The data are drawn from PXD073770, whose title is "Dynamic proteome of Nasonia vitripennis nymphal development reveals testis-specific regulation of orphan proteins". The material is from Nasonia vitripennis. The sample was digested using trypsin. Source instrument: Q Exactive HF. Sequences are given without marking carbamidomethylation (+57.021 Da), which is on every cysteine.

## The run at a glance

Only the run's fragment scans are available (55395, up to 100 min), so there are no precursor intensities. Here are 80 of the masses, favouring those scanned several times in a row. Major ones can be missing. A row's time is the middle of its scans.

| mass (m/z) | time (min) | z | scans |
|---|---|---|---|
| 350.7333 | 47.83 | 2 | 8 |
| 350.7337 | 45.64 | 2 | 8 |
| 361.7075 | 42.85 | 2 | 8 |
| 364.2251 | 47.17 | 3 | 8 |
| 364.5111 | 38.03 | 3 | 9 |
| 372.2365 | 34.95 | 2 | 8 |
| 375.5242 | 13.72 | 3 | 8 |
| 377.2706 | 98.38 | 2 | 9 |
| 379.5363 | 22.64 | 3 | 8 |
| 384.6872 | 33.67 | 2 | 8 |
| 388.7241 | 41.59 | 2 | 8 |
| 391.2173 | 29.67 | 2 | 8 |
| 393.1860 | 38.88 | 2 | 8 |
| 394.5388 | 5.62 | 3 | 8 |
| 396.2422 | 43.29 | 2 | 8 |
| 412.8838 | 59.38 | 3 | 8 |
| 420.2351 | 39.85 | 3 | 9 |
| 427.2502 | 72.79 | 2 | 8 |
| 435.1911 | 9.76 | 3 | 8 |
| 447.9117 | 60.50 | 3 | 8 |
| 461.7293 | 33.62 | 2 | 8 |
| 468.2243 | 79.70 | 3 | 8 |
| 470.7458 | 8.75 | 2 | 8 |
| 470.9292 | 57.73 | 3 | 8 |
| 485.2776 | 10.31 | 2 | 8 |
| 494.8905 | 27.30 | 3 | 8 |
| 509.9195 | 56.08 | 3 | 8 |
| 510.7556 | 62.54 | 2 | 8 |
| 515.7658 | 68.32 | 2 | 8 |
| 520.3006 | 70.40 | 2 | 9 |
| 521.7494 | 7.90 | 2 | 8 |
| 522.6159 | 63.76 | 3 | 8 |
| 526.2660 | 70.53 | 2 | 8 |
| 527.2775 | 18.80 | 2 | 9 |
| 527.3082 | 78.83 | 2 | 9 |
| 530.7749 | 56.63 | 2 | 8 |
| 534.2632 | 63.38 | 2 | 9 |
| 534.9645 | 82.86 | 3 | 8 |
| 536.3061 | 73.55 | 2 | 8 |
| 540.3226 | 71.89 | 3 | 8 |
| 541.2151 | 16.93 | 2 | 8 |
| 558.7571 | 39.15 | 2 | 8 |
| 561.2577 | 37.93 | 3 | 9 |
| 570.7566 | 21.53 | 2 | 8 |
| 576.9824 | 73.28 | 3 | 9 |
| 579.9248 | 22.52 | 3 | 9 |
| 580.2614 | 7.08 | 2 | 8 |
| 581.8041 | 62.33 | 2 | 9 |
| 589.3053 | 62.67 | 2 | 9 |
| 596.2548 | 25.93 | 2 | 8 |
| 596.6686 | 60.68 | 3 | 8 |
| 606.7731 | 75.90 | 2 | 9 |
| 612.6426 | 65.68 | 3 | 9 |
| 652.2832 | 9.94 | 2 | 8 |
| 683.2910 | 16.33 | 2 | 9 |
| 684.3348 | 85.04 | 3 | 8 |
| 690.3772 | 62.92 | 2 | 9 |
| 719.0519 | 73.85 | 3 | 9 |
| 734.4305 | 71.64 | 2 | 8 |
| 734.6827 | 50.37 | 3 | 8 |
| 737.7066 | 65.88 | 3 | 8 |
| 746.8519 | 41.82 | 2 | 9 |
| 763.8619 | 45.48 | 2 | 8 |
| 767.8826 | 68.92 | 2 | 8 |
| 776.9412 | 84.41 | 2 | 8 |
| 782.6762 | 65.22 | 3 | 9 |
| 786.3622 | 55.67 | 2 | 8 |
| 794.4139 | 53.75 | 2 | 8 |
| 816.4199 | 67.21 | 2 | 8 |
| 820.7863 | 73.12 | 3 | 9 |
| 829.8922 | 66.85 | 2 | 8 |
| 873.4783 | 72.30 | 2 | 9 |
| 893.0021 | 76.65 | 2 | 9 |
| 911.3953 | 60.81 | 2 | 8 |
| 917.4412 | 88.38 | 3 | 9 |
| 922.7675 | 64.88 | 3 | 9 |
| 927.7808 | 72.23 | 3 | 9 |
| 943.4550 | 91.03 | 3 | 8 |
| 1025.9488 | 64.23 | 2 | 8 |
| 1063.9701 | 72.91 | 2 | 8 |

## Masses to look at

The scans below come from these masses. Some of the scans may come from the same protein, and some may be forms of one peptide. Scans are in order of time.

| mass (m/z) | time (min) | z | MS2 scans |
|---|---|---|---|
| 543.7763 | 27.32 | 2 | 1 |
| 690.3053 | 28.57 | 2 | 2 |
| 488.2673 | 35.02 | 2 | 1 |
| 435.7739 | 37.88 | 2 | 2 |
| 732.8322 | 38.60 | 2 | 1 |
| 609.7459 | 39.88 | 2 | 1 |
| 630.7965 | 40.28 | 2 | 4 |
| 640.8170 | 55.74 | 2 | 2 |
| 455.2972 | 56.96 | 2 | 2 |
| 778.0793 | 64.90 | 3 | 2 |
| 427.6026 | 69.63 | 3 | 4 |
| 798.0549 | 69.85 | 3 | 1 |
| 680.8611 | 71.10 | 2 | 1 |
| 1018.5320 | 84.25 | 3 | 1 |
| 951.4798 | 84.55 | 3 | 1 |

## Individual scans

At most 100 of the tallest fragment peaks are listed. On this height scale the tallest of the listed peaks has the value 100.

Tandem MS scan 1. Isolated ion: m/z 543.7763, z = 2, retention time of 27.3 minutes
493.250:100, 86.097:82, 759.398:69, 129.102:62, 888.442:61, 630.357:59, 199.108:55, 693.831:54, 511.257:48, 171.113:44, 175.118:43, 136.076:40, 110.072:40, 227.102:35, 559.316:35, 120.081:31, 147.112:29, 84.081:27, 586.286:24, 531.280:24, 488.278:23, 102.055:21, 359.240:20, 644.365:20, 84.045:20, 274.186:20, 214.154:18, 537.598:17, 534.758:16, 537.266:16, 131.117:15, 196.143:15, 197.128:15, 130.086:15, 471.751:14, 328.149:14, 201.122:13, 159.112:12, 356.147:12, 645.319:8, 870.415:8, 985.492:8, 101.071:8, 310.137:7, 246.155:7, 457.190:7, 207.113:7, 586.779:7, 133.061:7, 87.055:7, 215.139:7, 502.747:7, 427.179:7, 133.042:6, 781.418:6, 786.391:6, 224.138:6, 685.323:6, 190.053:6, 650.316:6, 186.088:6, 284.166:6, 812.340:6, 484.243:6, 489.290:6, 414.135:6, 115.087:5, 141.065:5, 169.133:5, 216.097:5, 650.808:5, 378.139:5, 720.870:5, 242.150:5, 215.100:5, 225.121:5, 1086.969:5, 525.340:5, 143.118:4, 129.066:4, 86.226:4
Peak identities:
immonium E-H2O 84.045
immonium L/I 86.097
immonium E 102.055
a2 171.113
y1 175.118
b2 199.108
internal PE 227.102
y2 246.155
b3-H2O 310.137
b3 328.149
internal PEE 356.147
y3 359.240
internal PEEA 427.179
b4 457.190
y9-H2O++ 484.243
y4 488.278
y9++ 493.250
y5 559.316
y6 630.357
y7 759.398
y8 888.442
y9 985.492
Peptide candidates:
* TPEEAAEIAR - 99%

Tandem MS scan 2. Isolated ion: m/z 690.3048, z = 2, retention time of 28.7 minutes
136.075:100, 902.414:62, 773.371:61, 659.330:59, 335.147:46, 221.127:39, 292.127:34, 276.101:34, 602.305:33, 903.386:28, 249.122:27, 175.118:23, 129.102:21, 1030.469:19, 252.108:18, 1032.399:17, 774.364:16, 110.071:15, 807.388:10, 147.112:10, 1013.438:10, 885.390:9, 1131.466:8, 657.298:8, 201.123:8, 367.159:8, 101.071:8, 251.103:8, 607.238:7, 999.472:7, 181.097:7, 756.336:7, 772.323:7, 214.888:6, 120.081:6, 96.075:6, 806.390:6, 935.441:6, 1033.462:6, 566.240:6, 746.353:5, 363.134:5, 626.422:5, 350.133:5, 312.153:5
Peak identities:
immonium Q 101.071
immonium Y 136.075
y1 175.118
internal YQ 292.127
y2 335.147
b3 350.133
y5 602.305
b5 607.238
y6 659.330
y7-NH3 756.336
y7 773.371
y8-NH3 885.390
y8 902.414
y9-NH3 1013.438
y9 1030.469
Peptide candidates:
* ADYQENGPGICR - 99%

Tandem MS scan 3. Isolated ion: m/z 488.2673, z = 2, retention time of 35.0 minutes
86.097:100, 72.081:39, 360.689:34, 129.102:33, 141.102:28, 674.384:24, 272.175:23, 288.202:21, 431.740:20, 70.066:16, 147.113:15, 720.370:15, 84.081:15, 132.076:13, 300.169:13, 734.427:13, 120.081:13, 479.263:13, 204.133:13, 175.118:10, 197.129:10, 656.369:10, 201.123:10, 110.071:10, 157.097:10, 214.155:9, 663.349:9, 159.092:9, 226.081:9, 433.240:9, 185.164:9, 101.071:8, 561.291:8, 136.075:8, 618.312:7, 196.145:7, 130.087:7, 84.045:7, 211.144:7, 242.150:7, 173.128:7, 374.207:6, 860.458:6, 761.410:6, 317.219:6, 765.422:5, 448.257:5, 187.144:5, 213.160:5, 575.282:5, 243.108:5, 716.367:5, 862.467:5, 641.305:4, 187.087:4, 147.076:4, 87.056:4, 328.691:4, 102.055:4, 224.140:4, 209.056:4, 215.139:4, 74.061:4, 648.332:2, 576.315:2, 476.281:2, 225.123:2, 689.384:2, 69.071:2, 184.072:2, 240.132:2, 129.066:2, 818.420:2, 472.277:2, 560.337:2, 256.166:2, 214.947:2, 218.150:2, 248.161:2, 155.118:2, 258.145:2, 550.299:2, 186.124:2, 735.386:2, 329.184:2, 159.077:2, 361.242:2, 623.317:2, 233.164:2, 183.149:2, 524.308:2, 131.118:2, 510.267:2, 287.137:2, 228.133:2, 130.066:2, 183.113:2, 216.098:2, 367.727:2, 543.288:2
Peak identities:
immonium Q-NH3 84.045
immonium K-NH3 84.081
immonium L/I 86.097
a1 101.071
y1-H2O 129.102
y1-NH3 130.087
y1 147.113
y2-H2O 186.124
y2 204.133
a2 214.155
b2-H2O 224.140
b2-NH3 225.123
b2 242.150
internal ASQ 287.137
y3 317.219
y4 448.257
precursor-H2O++ 479.263
b5-H2O 510.267
y5 576.315
b6-H2O 641.305
y6 663.349
y7-H2O 716.367
Peptide candidates:
* QLASQMLGK - 99%

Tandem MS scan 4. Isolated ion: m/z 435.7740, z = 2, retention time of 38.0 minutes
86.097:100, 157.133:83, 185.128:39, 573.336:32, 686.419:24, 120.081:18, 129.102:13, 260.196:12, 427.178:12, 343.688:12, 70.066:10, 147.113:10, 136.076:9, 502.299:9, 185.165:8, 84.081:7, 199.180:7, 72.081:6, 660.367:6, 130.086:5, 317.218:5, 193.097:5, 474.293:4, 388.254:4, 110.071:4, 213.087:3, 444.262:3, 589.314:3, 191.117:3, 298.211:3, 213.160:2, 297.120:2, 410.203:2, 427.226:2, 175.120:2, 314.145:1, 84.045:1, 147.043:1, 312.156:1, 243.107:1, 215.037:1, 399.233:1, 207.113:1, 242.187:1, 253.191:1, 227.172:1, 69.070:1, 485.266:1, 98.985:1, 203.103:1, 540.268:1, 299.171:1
Peak identities:
immonium K-NH3 84.081
immonium L/I 86.097
y1-H2O 129.102
y1-NH3 130.086
y1 147.113
a2 157.133
b2 185.128
y2-H2O 242.187
internal NAG 243.107
y2 260.196
b3 298.211
internal IAN 299.171
internal ANAG 314.145
y3 317.218
y4 388.254
y5-NH3 485.266
y5 502.299
y6 573.336
y7 686.419
Peptide candidates:
* ALIANAGLK - 99%

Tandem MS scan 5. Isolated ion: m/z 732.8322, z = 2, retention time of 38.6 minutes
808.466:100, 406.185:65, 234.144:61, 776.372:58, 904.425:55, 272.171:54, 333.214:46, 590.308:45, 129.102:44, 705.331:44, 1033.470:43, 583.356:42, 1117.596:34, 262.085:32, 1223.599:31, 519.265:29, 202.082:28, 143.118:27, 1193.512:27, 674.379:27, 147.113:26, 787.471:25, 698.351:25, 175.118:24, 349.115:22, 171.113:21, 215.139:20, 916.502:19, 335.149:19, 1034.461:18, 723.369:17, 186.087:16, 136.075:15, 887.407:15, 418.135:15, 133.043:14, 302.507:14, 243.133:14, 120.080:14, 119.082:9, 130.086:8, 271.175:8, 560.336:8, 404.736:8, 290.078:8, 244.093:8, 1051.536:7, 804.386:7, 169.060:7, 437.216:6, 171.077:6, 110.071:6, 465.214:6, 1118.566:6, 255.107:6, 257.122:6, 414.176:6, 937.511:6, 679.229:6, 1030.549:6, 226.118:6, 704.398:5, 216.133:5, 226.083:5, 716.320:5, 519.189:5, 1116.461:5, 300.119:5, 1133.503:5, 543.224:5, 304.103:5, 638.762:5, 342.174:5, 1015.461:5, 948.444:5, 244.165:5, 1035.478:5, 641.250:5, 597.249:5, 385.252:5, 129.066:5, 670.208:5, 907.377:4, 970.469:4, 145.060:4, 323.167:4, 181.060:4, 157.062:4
Peak identities:
immonium C(cam) 133.043
a2 143.118
b2 171.113
y1 175.118
a3 244.165
y2 335.149
y3 406.185
b4-H2O 414.176
internal CEQ 418.135
internal TCEQ 519.189
y4 519.265
b5-H2O 543.224
y5 590.308
y10++ 597.249
y11-H2O++ 638.762
y6 705.331
y7 776.372
y8-NH3 887.407
y8 904.425
y9-H2O 1015.461
y9 1033.470
y10 1193.512
Peptide candidates:
* GLTCEQADAIACR - 99%
Probable co-eluting peptide: SGGM(+15.99)SNELNNIVSK, 2+, precursor 733.35. Ions: b2 145.060, y1 147.113, b3 202.082, y2 234.144, y3 333.214, b4 349.115, y5 560.336, y6 674.379, b7 679.229, y8 916.502, y9 1030.549

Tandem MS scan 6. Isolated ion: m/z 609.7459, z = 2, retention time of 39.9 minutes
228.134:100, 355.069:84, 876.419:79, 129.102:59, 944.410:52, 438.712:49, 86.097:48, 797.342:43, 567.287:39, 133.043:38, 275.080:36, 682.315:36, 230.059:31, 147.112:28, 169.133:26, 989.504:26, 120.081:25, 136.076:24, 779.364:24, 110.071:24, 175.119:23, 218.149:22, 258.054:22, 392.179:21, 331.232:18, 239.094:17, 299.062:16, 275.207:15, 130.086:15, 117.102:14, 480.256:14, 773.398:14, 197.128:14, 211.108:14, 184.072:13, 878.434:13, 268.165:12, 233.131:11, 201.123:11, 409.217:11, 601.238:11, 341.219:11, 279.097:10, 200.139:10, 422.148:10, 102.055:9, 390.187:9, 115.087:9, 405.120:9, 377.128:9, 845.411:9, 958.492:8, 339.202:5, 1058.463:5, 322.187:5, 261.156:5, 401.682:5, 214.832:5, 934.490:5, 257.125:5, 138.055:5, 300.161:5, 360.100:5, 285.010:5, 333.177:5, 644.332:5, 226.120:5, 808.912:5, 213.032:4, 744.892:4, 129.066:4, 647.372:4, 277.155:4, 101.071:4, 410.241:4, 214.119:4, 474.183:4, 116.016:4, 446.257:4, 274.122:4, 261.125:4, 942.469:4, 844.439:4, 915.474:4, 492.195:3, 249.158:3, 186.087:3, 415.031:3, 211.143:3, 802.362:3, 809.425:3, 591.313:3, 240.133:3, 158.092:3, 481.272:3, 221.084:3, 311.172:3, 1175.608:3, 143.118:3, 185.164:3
Peak identities:
immonium F 120.081
a1 133.043
y1-NH3 158.092
y1 175.119
b2-NH3 258.054
b2 275.080
y2 322.187
b3-NH3 405.120
y3 409.217
b3 422.148
y4 480.256
y5 567.287
y6 682.315
y7 797.342
y8 944.410
Peptide candidates:
* CNFDDSASFR - 99%

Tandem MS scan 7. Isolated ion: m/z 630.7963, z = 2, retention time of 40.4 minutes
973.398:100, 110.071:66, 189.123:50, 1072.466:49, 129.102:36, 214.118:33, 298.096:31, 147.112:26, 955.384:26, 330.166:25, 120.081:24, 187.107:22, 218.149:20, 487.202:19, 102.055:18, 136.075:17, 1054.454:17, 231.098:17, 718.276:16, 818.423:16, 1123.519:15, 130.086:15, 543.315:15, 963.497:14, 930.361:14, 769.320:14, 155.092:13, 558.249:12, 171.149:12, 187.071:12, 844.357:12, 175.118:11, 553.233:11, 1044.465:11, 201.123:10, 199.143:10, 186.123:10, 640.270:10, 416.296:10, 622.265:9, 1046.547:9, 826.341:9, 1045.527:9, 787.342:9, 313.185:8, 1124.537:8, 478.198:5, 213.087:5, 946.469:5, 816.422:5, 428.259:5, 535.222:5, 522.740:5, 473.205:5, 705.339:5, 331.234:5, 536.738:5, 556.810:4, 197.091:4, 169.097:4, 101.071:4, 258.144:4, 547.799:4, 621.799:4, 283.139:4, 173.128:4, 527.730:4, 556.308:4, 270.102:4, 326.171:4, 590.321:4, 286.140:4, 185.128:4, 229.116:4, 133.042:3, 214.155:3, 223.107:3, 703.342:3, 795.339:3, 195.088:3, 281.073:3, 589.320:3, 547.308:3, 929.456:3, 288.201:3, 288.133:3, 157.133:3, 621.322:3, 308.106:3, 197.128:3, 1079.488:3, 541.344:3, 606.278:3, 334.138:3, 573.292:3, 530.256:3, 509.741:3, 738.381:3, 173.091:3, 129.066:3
Peak identities:
immonium H 110.071
immonium F 120.081
y1-H2O 129.102
y1-NH3 130.086
immonium C(cam) 133.042
y1 147.112
y2-NH3 201.123
y2 218.149
a2 270.102
b2 298.096
internal PDI 326.171
y3 331.234
a4 530.256
y5 543.315
b4 558.249
precursor-H2O++ 621.799
y6 703.342
b5 718.276
y7 816.422
b7 930.361
y8-NH3 946.469
y8 963.497
y9 1123.519
Peptide candidates:
* HCFICPDIAK - 99%
Probable co-eluting peptide: ETGHQSFGEVVA, 2+, precursor 630.80. Ions: y2 189.123, b2 231.098, b5 553.233, y6 621.322, b6 640.270, b8 844.357, b9 973.398, b10 1072.466

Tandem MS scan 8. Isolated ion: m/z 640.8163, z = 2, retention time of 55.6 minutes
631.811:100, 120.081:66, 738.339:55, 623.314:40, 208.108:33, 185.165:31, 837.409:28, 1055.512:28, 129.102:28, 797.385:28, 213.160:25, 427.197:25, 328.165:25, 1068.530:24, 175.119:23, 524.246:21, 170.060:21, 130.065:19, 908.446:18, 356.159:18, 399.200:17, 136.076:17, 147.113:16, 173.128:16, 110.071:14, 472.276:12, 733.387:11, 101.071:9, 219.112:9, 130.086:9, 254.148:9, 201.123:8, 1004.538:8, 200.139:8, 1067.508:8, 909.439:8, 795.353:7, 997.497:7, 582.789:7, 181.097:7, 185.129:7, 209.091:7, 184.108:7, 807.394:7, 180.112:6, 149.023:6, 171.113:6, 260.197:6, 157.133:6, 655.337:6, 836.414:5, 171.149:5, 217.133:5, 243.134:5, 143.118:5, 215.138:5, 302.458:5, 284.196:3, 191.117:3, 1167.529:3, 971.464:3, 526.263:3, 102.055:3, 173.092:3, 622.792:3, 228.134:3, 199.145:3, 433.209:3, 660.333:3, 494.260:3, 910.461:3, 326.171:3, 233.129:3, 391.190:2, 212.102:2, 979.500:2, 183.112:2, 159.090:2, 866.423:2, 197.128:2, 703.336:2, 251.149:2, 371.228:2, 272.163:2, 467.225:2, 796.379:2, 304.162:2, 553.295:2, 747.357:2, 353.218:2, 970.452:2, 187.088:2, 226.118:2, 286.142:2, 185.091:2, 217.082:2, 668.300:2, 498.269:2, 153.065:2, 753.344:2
Peak identities:
a1 101.071
immonium E 102.055
immonium F 120.081
immonium Y 136.076
internal AV-CO 143.118
internal AV 171.113
y1 175.119
internal FA-CO 191.117
b2-H2O 208.108
b2-NH3 209.091
internal FA 219.112
b2 226.118
y2 304.162
b3-NH3 356.159
b4-NH3 427.197
internal FAVD 433.209
y3 467.225
y4 524.246
b5-NH3 526.263
y5 623.314
precursor-H2O++ 631.811
y6 738.339
b8-NH3 797.385
y7 837.409
y8 908.446
y9 1055.512
Peptide candidates:
* QPFAVDVGYER - 99%

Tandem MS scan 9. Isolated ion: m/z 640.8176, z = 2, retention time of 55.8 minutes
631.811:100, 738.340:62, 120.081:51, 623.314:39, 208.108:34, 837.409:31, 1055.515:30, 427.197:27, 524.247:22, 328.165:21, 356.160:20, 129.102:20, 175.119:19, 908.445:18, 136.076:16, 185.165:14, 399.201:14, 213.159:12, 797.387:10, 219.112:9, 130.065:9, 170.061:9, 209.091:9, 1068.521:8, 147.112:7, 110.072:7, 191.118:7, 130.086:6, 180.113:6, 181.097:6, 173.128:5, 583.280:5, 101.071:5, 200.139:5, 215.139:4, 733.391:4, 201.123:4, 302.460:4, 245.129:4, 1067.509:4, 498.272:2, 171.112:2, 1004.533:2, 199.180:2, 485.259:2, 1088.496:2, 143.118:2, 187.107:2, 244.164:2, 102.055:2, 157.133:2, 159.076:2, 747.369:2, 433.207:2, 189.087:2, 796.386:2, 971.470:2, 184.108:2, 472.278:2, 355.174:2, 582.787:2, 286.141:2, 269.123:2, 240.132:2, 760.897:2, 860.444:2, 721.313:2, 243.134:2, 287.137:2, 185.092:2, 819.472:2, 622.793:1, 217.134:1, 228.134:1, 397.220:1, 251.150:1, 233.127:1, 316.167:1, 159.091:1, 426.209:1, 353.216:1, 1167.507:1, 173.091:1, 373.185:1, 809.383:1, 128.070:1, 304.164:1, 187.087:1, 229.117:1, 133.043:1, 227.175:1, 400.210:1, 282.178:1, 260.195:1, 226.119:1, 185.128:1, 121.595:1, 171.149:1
The same precursor as scan 8 and at about the same time. Recurring here: that scan's y1, y2, y4, y5, y6, y7, y8 and y9.
Peak identities:
a1 101.071
immonium E 102.055
immonium F 120.081
immonium Y 136.076
internal AV-CO 143.118
internal AV 171.112
y1 175.119
internal FA-CO 191.118
b2-H2O 208.108
b2-NH3 209.091
internal PF-CO 217.134
internal FA 219.112
b2 226.119
internal PF 245.129
internal AVD 286.141
y2-NH3 287.137
y2 304.164
internal PFA 316.167
b3-H2O 355.174
b3-NH3 356.160
b3 373.185
b4-H2O 426.209
b4-NH3 427.197
internal FAVD 433.207
y4 524.247
y5 623.314
precursor-H2O++ 631.811
y6-NH3 721.313
y6 738.340
b8-NH3 797.387
y7 837.409
y8 908.445
y9 1055.515
b10-H2O 1088.496
Peptide candidates:
* QPFAVDVGYER - 99%

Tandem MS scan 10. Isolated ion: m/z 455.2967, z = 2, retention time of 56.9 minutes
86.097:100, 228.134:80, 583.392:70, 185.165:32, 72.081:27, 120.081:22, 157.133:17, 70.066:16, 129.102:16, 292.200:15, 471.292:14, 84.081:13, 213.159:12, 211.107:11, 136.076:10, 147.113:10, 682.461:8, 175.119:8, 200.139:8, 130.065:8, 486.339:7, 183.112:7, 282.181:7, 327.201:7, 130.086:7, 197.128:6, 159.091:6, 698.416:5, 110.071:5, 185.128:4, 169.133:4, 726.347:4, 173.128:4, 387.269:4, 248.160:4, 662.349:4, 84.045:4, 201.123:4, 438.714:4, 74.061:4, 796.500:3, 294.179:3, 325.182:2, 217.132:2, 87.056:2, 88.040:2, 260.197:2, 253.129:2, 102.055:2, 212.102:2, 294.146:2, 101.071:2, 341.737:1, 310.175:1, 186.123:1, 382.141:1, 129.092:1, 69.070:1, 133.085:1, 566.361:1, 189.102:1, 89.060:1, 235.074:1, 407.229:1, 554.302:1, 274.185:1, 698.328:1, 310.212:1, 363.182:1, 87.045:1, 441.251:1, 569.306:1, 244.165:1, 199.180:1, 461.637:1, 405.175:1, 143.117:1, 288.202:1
Peak identities:
immonium P 70.066
immonium V 72.081
immonium L/I 86.097
immonium N 87.056
internal VP-CO 169.133
y1 175.119
internal VI-CO 185.165
internal VP 197.128
a2 200.139
b2-NH3 211.107
internal VI 213.159
b2 228.134
y2 274.185
y5++ 292.200
b3-NH3 310.175
internal PVI 310.212
b3 327.201
y6++ 341.737
y3 387.269
b4-NH3 407.229
y4 486.339
y5-NH3 566.361
y5 583.392
y6 682.461
y7 796.500
Peptide candidates:
* LNVPVIVR - 99%

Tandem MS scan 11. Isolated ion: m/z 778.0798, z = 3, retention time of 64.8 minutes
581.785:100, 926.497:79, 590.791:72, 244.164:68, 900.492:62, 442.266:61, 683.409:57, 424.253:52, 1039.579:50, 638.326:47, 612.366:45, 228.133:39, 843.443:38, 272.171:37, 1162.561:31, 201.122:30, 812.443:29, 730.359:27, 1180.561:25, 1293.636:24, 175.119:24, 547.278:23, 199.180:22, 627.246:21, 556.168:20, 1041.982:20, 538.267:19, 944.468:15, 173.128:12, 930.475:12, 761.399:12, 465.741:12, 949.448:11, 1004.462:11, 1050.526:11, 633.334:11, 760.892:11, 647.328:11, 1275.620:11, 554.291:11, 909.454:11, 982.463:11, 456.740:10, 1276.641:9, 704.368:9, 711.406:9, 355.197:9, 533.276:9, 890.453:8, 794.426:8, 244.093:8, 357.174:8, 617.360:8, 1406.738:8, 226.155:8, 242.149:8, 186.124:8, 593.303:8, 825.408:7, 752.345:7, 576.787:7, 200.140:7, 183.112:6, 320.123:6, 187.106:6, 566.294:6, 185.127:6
Peak identities:
internal IS-CO 173.128
internal IS-H2O 183.112
a2 200.140
internal IS 201.122
y2-H2O 226.155
b2 228.133
internal AGI 242.149
internal NE 244.093
y2 244.164
b6-NH3++ 357.174
y4-H2O 424.253
y4 442.266
b8-H2O++ 456.740
b8++ 465.741
b9-H2O++ 538.267
b9++ 547.278
b10-H2O++ 581.785
b10++ 590.791
b5 593.303
y6 612.366
b11-H2O++ 638.326
b11++ 647.328
y7 683.409
b6 730.359
b13++ 760.892
b13++ iso1 761.399
y8-H2O 794.426
y8 812.443
b14++ 825.408
b7 843.443
y9-NH3 909.454
y9 926.497
b8 930.475
y10 1039.579
b10-H2O 1162.561
b10 1180.561
b11-NH3 1276.641
b11 1293.636
b12 1406.738
Peptide candidates:
* LNVHEHISYSILNEAGIPTPK - 99%

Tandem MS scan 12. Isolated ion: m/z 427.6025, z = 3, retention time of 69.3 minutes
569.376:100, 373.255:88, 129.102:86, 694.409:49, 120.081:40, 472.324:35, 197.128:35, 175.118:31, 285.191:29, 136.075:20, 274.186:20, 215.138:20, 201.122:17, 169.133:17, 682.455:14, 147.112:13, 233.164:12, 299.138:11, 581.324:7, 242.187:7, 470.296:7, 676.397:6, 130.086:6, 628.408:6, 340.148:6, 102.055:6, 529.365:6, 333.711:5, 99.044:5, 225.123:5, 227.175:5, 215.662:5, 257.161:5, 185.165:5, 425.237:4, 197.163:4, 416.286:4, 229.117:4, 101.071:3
Peak identities:
a1 102.055
internal PV-CO 169.133
y1 175.118
internal PV 197.128
internal LD-CO 201.122
a2 215.138
b2-H2O 225.123
internal LD 229.117
internal LK 242.187
y2-NH3 257.161
y2 274.186
y5++ 285.191
b3-H2O 340.148
y3 373.255
internal LDLK 470.296
y4 472.324
y5 569.376
b5-H2O 581.324
y6 682.455
b6-H2O 694.409
Peptide candidates:
* ELDLKIPVVVR - 99%

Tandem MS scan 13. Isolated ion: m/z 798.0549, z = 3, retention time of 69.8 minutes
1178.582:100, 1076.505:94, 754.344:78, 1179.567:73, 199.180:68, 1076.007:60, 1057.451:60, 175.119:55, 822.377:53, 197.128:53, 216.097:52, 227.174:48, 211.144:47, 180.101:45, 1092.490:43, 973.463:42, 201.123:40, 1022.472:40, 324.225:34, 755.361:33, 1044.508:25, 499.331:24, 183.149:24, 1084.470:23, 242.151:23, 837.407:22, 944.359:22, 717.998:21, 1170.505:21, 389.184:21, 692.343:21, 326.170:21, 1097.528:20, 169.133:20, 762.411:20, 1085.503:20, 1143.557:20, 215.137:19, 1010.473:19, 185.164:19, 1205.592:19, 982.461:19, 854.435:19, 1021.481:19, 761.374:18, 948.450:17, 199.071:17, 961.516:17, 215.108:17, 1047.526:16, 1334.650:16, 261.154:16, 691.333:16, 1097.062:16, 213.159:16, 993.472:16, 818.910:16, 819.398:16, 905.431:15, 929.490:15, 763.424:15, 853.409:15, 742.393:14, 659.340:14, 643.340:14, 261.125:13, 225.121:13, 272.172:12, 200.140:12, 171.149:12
Peak identities: no assignments
Peptide candidates: unknown

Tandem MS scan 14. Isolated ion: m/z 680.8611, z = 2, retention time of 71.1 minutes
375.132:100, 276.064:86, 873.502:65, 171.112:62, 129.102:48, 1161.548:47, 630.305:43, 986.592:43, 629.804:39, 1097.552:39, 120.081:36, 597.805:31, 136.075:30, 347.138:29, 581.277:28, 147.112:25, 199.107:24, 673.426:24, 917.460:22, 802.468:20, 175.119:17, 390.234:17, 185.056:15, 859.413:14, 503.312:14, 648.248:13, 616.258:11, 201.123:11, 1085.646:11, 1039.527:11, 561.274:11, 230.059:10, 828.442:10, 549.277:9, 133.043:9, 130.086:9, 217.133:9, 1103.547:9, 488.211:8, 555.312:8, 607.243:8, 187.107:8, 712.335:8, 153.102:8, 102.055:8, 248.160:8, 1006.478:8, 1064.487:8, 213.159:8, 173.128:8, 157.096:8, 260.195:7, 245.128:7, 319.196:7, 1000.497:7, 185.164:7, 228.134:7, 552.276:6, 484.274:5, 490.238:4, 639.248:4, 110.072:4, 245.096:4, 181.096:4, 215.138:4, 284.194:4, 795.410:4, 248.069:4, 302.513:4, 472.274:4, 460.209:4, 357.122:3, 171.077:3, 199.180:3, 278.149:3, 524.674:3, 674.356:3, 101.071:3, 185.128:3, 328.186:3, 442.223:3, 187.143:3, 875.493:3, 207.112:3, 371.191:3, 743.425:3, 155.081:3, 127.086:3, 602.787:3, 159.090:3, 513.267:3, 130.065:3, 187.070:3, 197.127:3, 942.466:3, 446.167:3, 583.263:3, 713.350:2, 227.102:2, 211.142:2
Peak identities:
immonium E 102.055
y1-H2O 129.102
y1-NH3 130.086
a1 133.043
y1 147.112
a2 248.069
y2 248.160
b2 276.064
internal VIA 284.194
y3 319.196
internal DVI 328.186
a3 347.138
b3-H2O 357.122
internal IAEG 371.191
b3 375.132
y4 390.234
b4 488.211
y5 503.312
y7 673.426
y8 802.468
y9 873.502
y10 986.592
y11 1085.646
Peptide candidates:
* CDVIAEGIIAATK - 99%
Probable co-eluting peptide: TPPM(+15.99)GWLAWER, 2+, precursor 680.33. Ions: y1 175.119, b2 199.107, y3 490.238, y4 561.274, y5 674.356, y7 917.460, y9 1161.548

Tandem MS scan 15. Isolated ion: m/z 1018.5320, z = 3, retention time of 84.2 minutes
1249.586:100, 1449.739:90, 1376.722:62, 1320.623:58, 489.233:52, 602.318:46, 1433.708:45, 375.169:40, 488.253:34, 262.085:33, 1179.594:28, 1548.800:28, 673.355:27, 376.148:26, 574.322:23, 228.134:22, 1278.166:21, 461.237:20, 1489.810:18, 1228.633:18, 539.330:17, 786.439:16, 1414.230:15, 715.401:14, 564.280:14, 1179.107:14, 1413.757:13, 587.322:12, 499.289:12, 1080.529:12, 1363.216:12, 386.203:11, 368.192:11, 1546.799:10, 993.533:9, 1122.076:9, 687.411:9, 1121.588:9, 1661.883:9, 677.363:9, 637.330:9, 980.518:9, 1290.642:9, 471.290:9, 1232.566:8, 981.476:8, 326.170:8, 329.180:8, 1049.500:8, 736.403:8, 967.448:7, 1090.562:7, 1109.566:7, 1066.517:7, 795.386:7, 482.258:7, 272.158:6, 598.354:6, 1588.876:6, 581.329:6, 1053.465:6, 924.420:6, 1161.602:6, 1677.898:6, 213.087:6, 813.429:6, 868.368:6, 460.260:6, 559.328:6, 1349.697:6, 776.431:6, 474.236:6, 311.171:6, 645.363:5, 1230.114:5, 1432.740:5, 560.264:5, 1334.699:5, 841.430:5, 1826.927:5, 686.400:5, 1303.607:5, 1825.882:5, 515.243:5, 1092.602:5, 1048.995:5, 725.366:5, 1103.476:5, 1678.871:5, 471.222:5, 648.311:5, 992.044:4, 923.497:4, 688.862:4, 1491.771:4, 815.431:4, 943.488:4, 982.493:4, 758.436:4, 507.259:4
Peak identities:
b2 228.134
internal LTG 272.158
b3-H2O 311.171
b3 329.180
b4-H2O 368.192
b4 386.203
a5 471.290
b5-NH3 482.258
b5 499.289
y4 507.259
y5 564.280
b6-NH3 581.329
b6 598.354
y6 677.363
y13++ 688.862
y14-H2O++ 736.403
y7-H2O 758.436
y7 776.431
y15-NH3++ 786.439
y8 923.497
y9 980.518
y19++ 992.044
y10 1109.566
y22++ 1121.588
y23++ 1179.107
y24++ 1228.633
y25++ 1278.166
y26++ 1334.699
y27++ 1363.216
y13 1376.722
y28++ 1413.757
y14 1489.810
b16-H2O 1546.799
y15 1588.876
b17 1677.898
Peptide candidates:
* NLTGIVVDSGDGVTHVIPVAEGFVIGSCIK - 90%

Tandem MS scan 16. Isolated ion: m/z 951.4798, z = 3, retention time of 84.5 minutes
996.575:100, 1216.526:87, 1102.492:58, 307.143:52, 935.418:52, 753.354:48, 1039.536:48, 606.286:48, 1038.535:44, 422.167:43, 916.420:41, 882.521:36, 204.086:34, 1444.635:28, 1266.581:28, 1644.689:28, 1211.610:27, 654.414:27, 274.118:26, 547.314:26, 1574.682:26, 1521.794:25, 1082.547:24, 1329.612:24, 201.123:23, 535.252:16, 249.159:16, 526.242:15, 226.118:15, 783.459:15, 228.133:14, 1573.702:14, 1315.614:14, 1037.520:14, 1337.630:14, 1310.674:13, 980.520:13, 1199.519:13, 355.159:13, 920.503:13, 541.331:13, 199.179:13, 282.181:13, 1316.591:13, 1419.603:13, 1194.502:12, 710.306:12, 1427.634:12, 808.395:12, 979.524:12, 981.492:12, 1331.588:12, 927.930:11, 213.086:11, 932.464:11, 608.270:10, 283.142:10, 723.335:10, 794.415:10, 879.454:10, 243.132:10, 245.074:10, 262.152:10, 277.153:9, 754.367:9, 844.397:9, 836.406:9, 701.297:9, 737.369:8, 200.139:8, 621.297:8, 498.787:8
Peak identities:
internal IN-CO 200.139
b2-H2O 226.118
internal IN 228.133
internal LE 243.132
internal ED 245.074
internal PLA 282.181
y2 307.143
y3 422.167
b9++ 498.787
y4 535.252
b5 541.331
b10++ 547.314
y5 606.286
b6 654.414
y6 753.354
b7 783.459
b8 882.521
y7 916.420
y16++ 927.930
b9 996.575
y9 1102.492
y10 1216.526
y11 1329.612
y12 1444.635
b14 1521.794
y13 1573.702
y14 1644.689
Peptide candidates:
* KDALLLEVNPLAEDINGEYFALDCK via the M+2 peak - 99%

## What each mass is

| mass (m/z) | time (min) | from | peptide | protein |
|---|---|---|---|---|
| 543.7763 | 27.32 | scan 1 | TPEEAAEIAR | Succinate--CoA ligase [ADP-forming] subunit beta, mitochondrial (A0A7M7J8D2) |
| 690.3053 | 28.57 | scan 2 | ADYQENGPGICR | Actin-related protein 3 (A0A7M7HC94) |
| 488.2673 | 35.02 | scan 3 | QLASQMLGK | Succinate--CoA ligase [ADP-forming] subunit beta, mitochondrial (A0A7M7J8D2) |
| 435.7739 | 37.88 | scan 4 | ALIANAGLK | Succinate--CoA ligase [ADP-forming] subunit beta, mitochondrial (A0A7M7J8D2) |
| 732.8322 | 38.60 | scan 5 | GLTCEQADAIACR | Succinate--CoA ligase [ADP-forming] subunit beta, mitochondrial (A0A7M7J8D2) |
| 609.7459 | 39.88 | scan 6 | CNFDDSASFR | Succinate--CoA ligase [ADP-forming] subunit beta, mitochondrial (A0A7M7J8D2) |
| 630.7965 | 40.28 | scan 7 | HCFICPDIAK | Actin-related protein 3 (A0A7M7HC94) |
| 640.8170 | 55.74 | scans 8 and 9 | QPFAVDVGYER | Actin-related protein 3 (A0A7M7HC94) |
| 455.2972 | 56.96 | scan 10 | LNVPVIVR | Succinate--CoA ligase [ADP-forming] subunit beta, mitochondrial (A0A7M7J8D2) |
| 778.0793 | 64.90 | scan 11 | LNVHEHISYSILNEAGIPTPK | Succinate--CoA ligase [ADP-forming] subunit beta, mitochondrial (A0A7M7J8D2) |
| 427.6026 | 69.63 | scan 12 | ELDLKIPVVVR | Succinate--CoA ligase [ADP-forming] subunit beta, mitochondrial (A0A7M7J8D2) |
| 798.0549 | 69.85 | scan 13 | unknown | - |
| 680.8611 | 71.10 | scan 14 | CDVIAEGIIAATK | Succinate--CoA ligase [ADP-forming] subunit beta, mitochondrial (A0A7M7J8D2) |
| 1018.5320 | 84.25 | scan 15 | NLTGIVVDSGDGVTHVIPVAEGFVIGSCIK | Actin-related protein 3 (A0A7M7HC94) |
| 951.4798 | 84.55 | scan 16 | KDALLLEVNPLAEDINGEYFALDCK via the M+2 peak | Succinate--CoA ligase [ADP-forming] subunit beta, mitochondrial (A0A7M7J8D2) |

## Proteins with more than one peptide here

- Scans 1, 3, 4, 5, 6, 10, 11, 12, 14 and 16: 10 peptides of Succinate--CoA ligase [ADP-forming] subunit beta, mitochondrial (A0A7M7J8D2). These scans cover residues 61-70, 195-207, 255-264, 380-387, 502-522, 579-587, 698-722, 832-855 and 866-874 of its 913 residues.
- Scans 2, 7, 8, 9 and 15: 4 peptides of Actin-related protein 3 (100124233, A0A7M7HC94). These scans cover residues 161-190, 230-239, 263-273 and 396-407 of its 416 residues.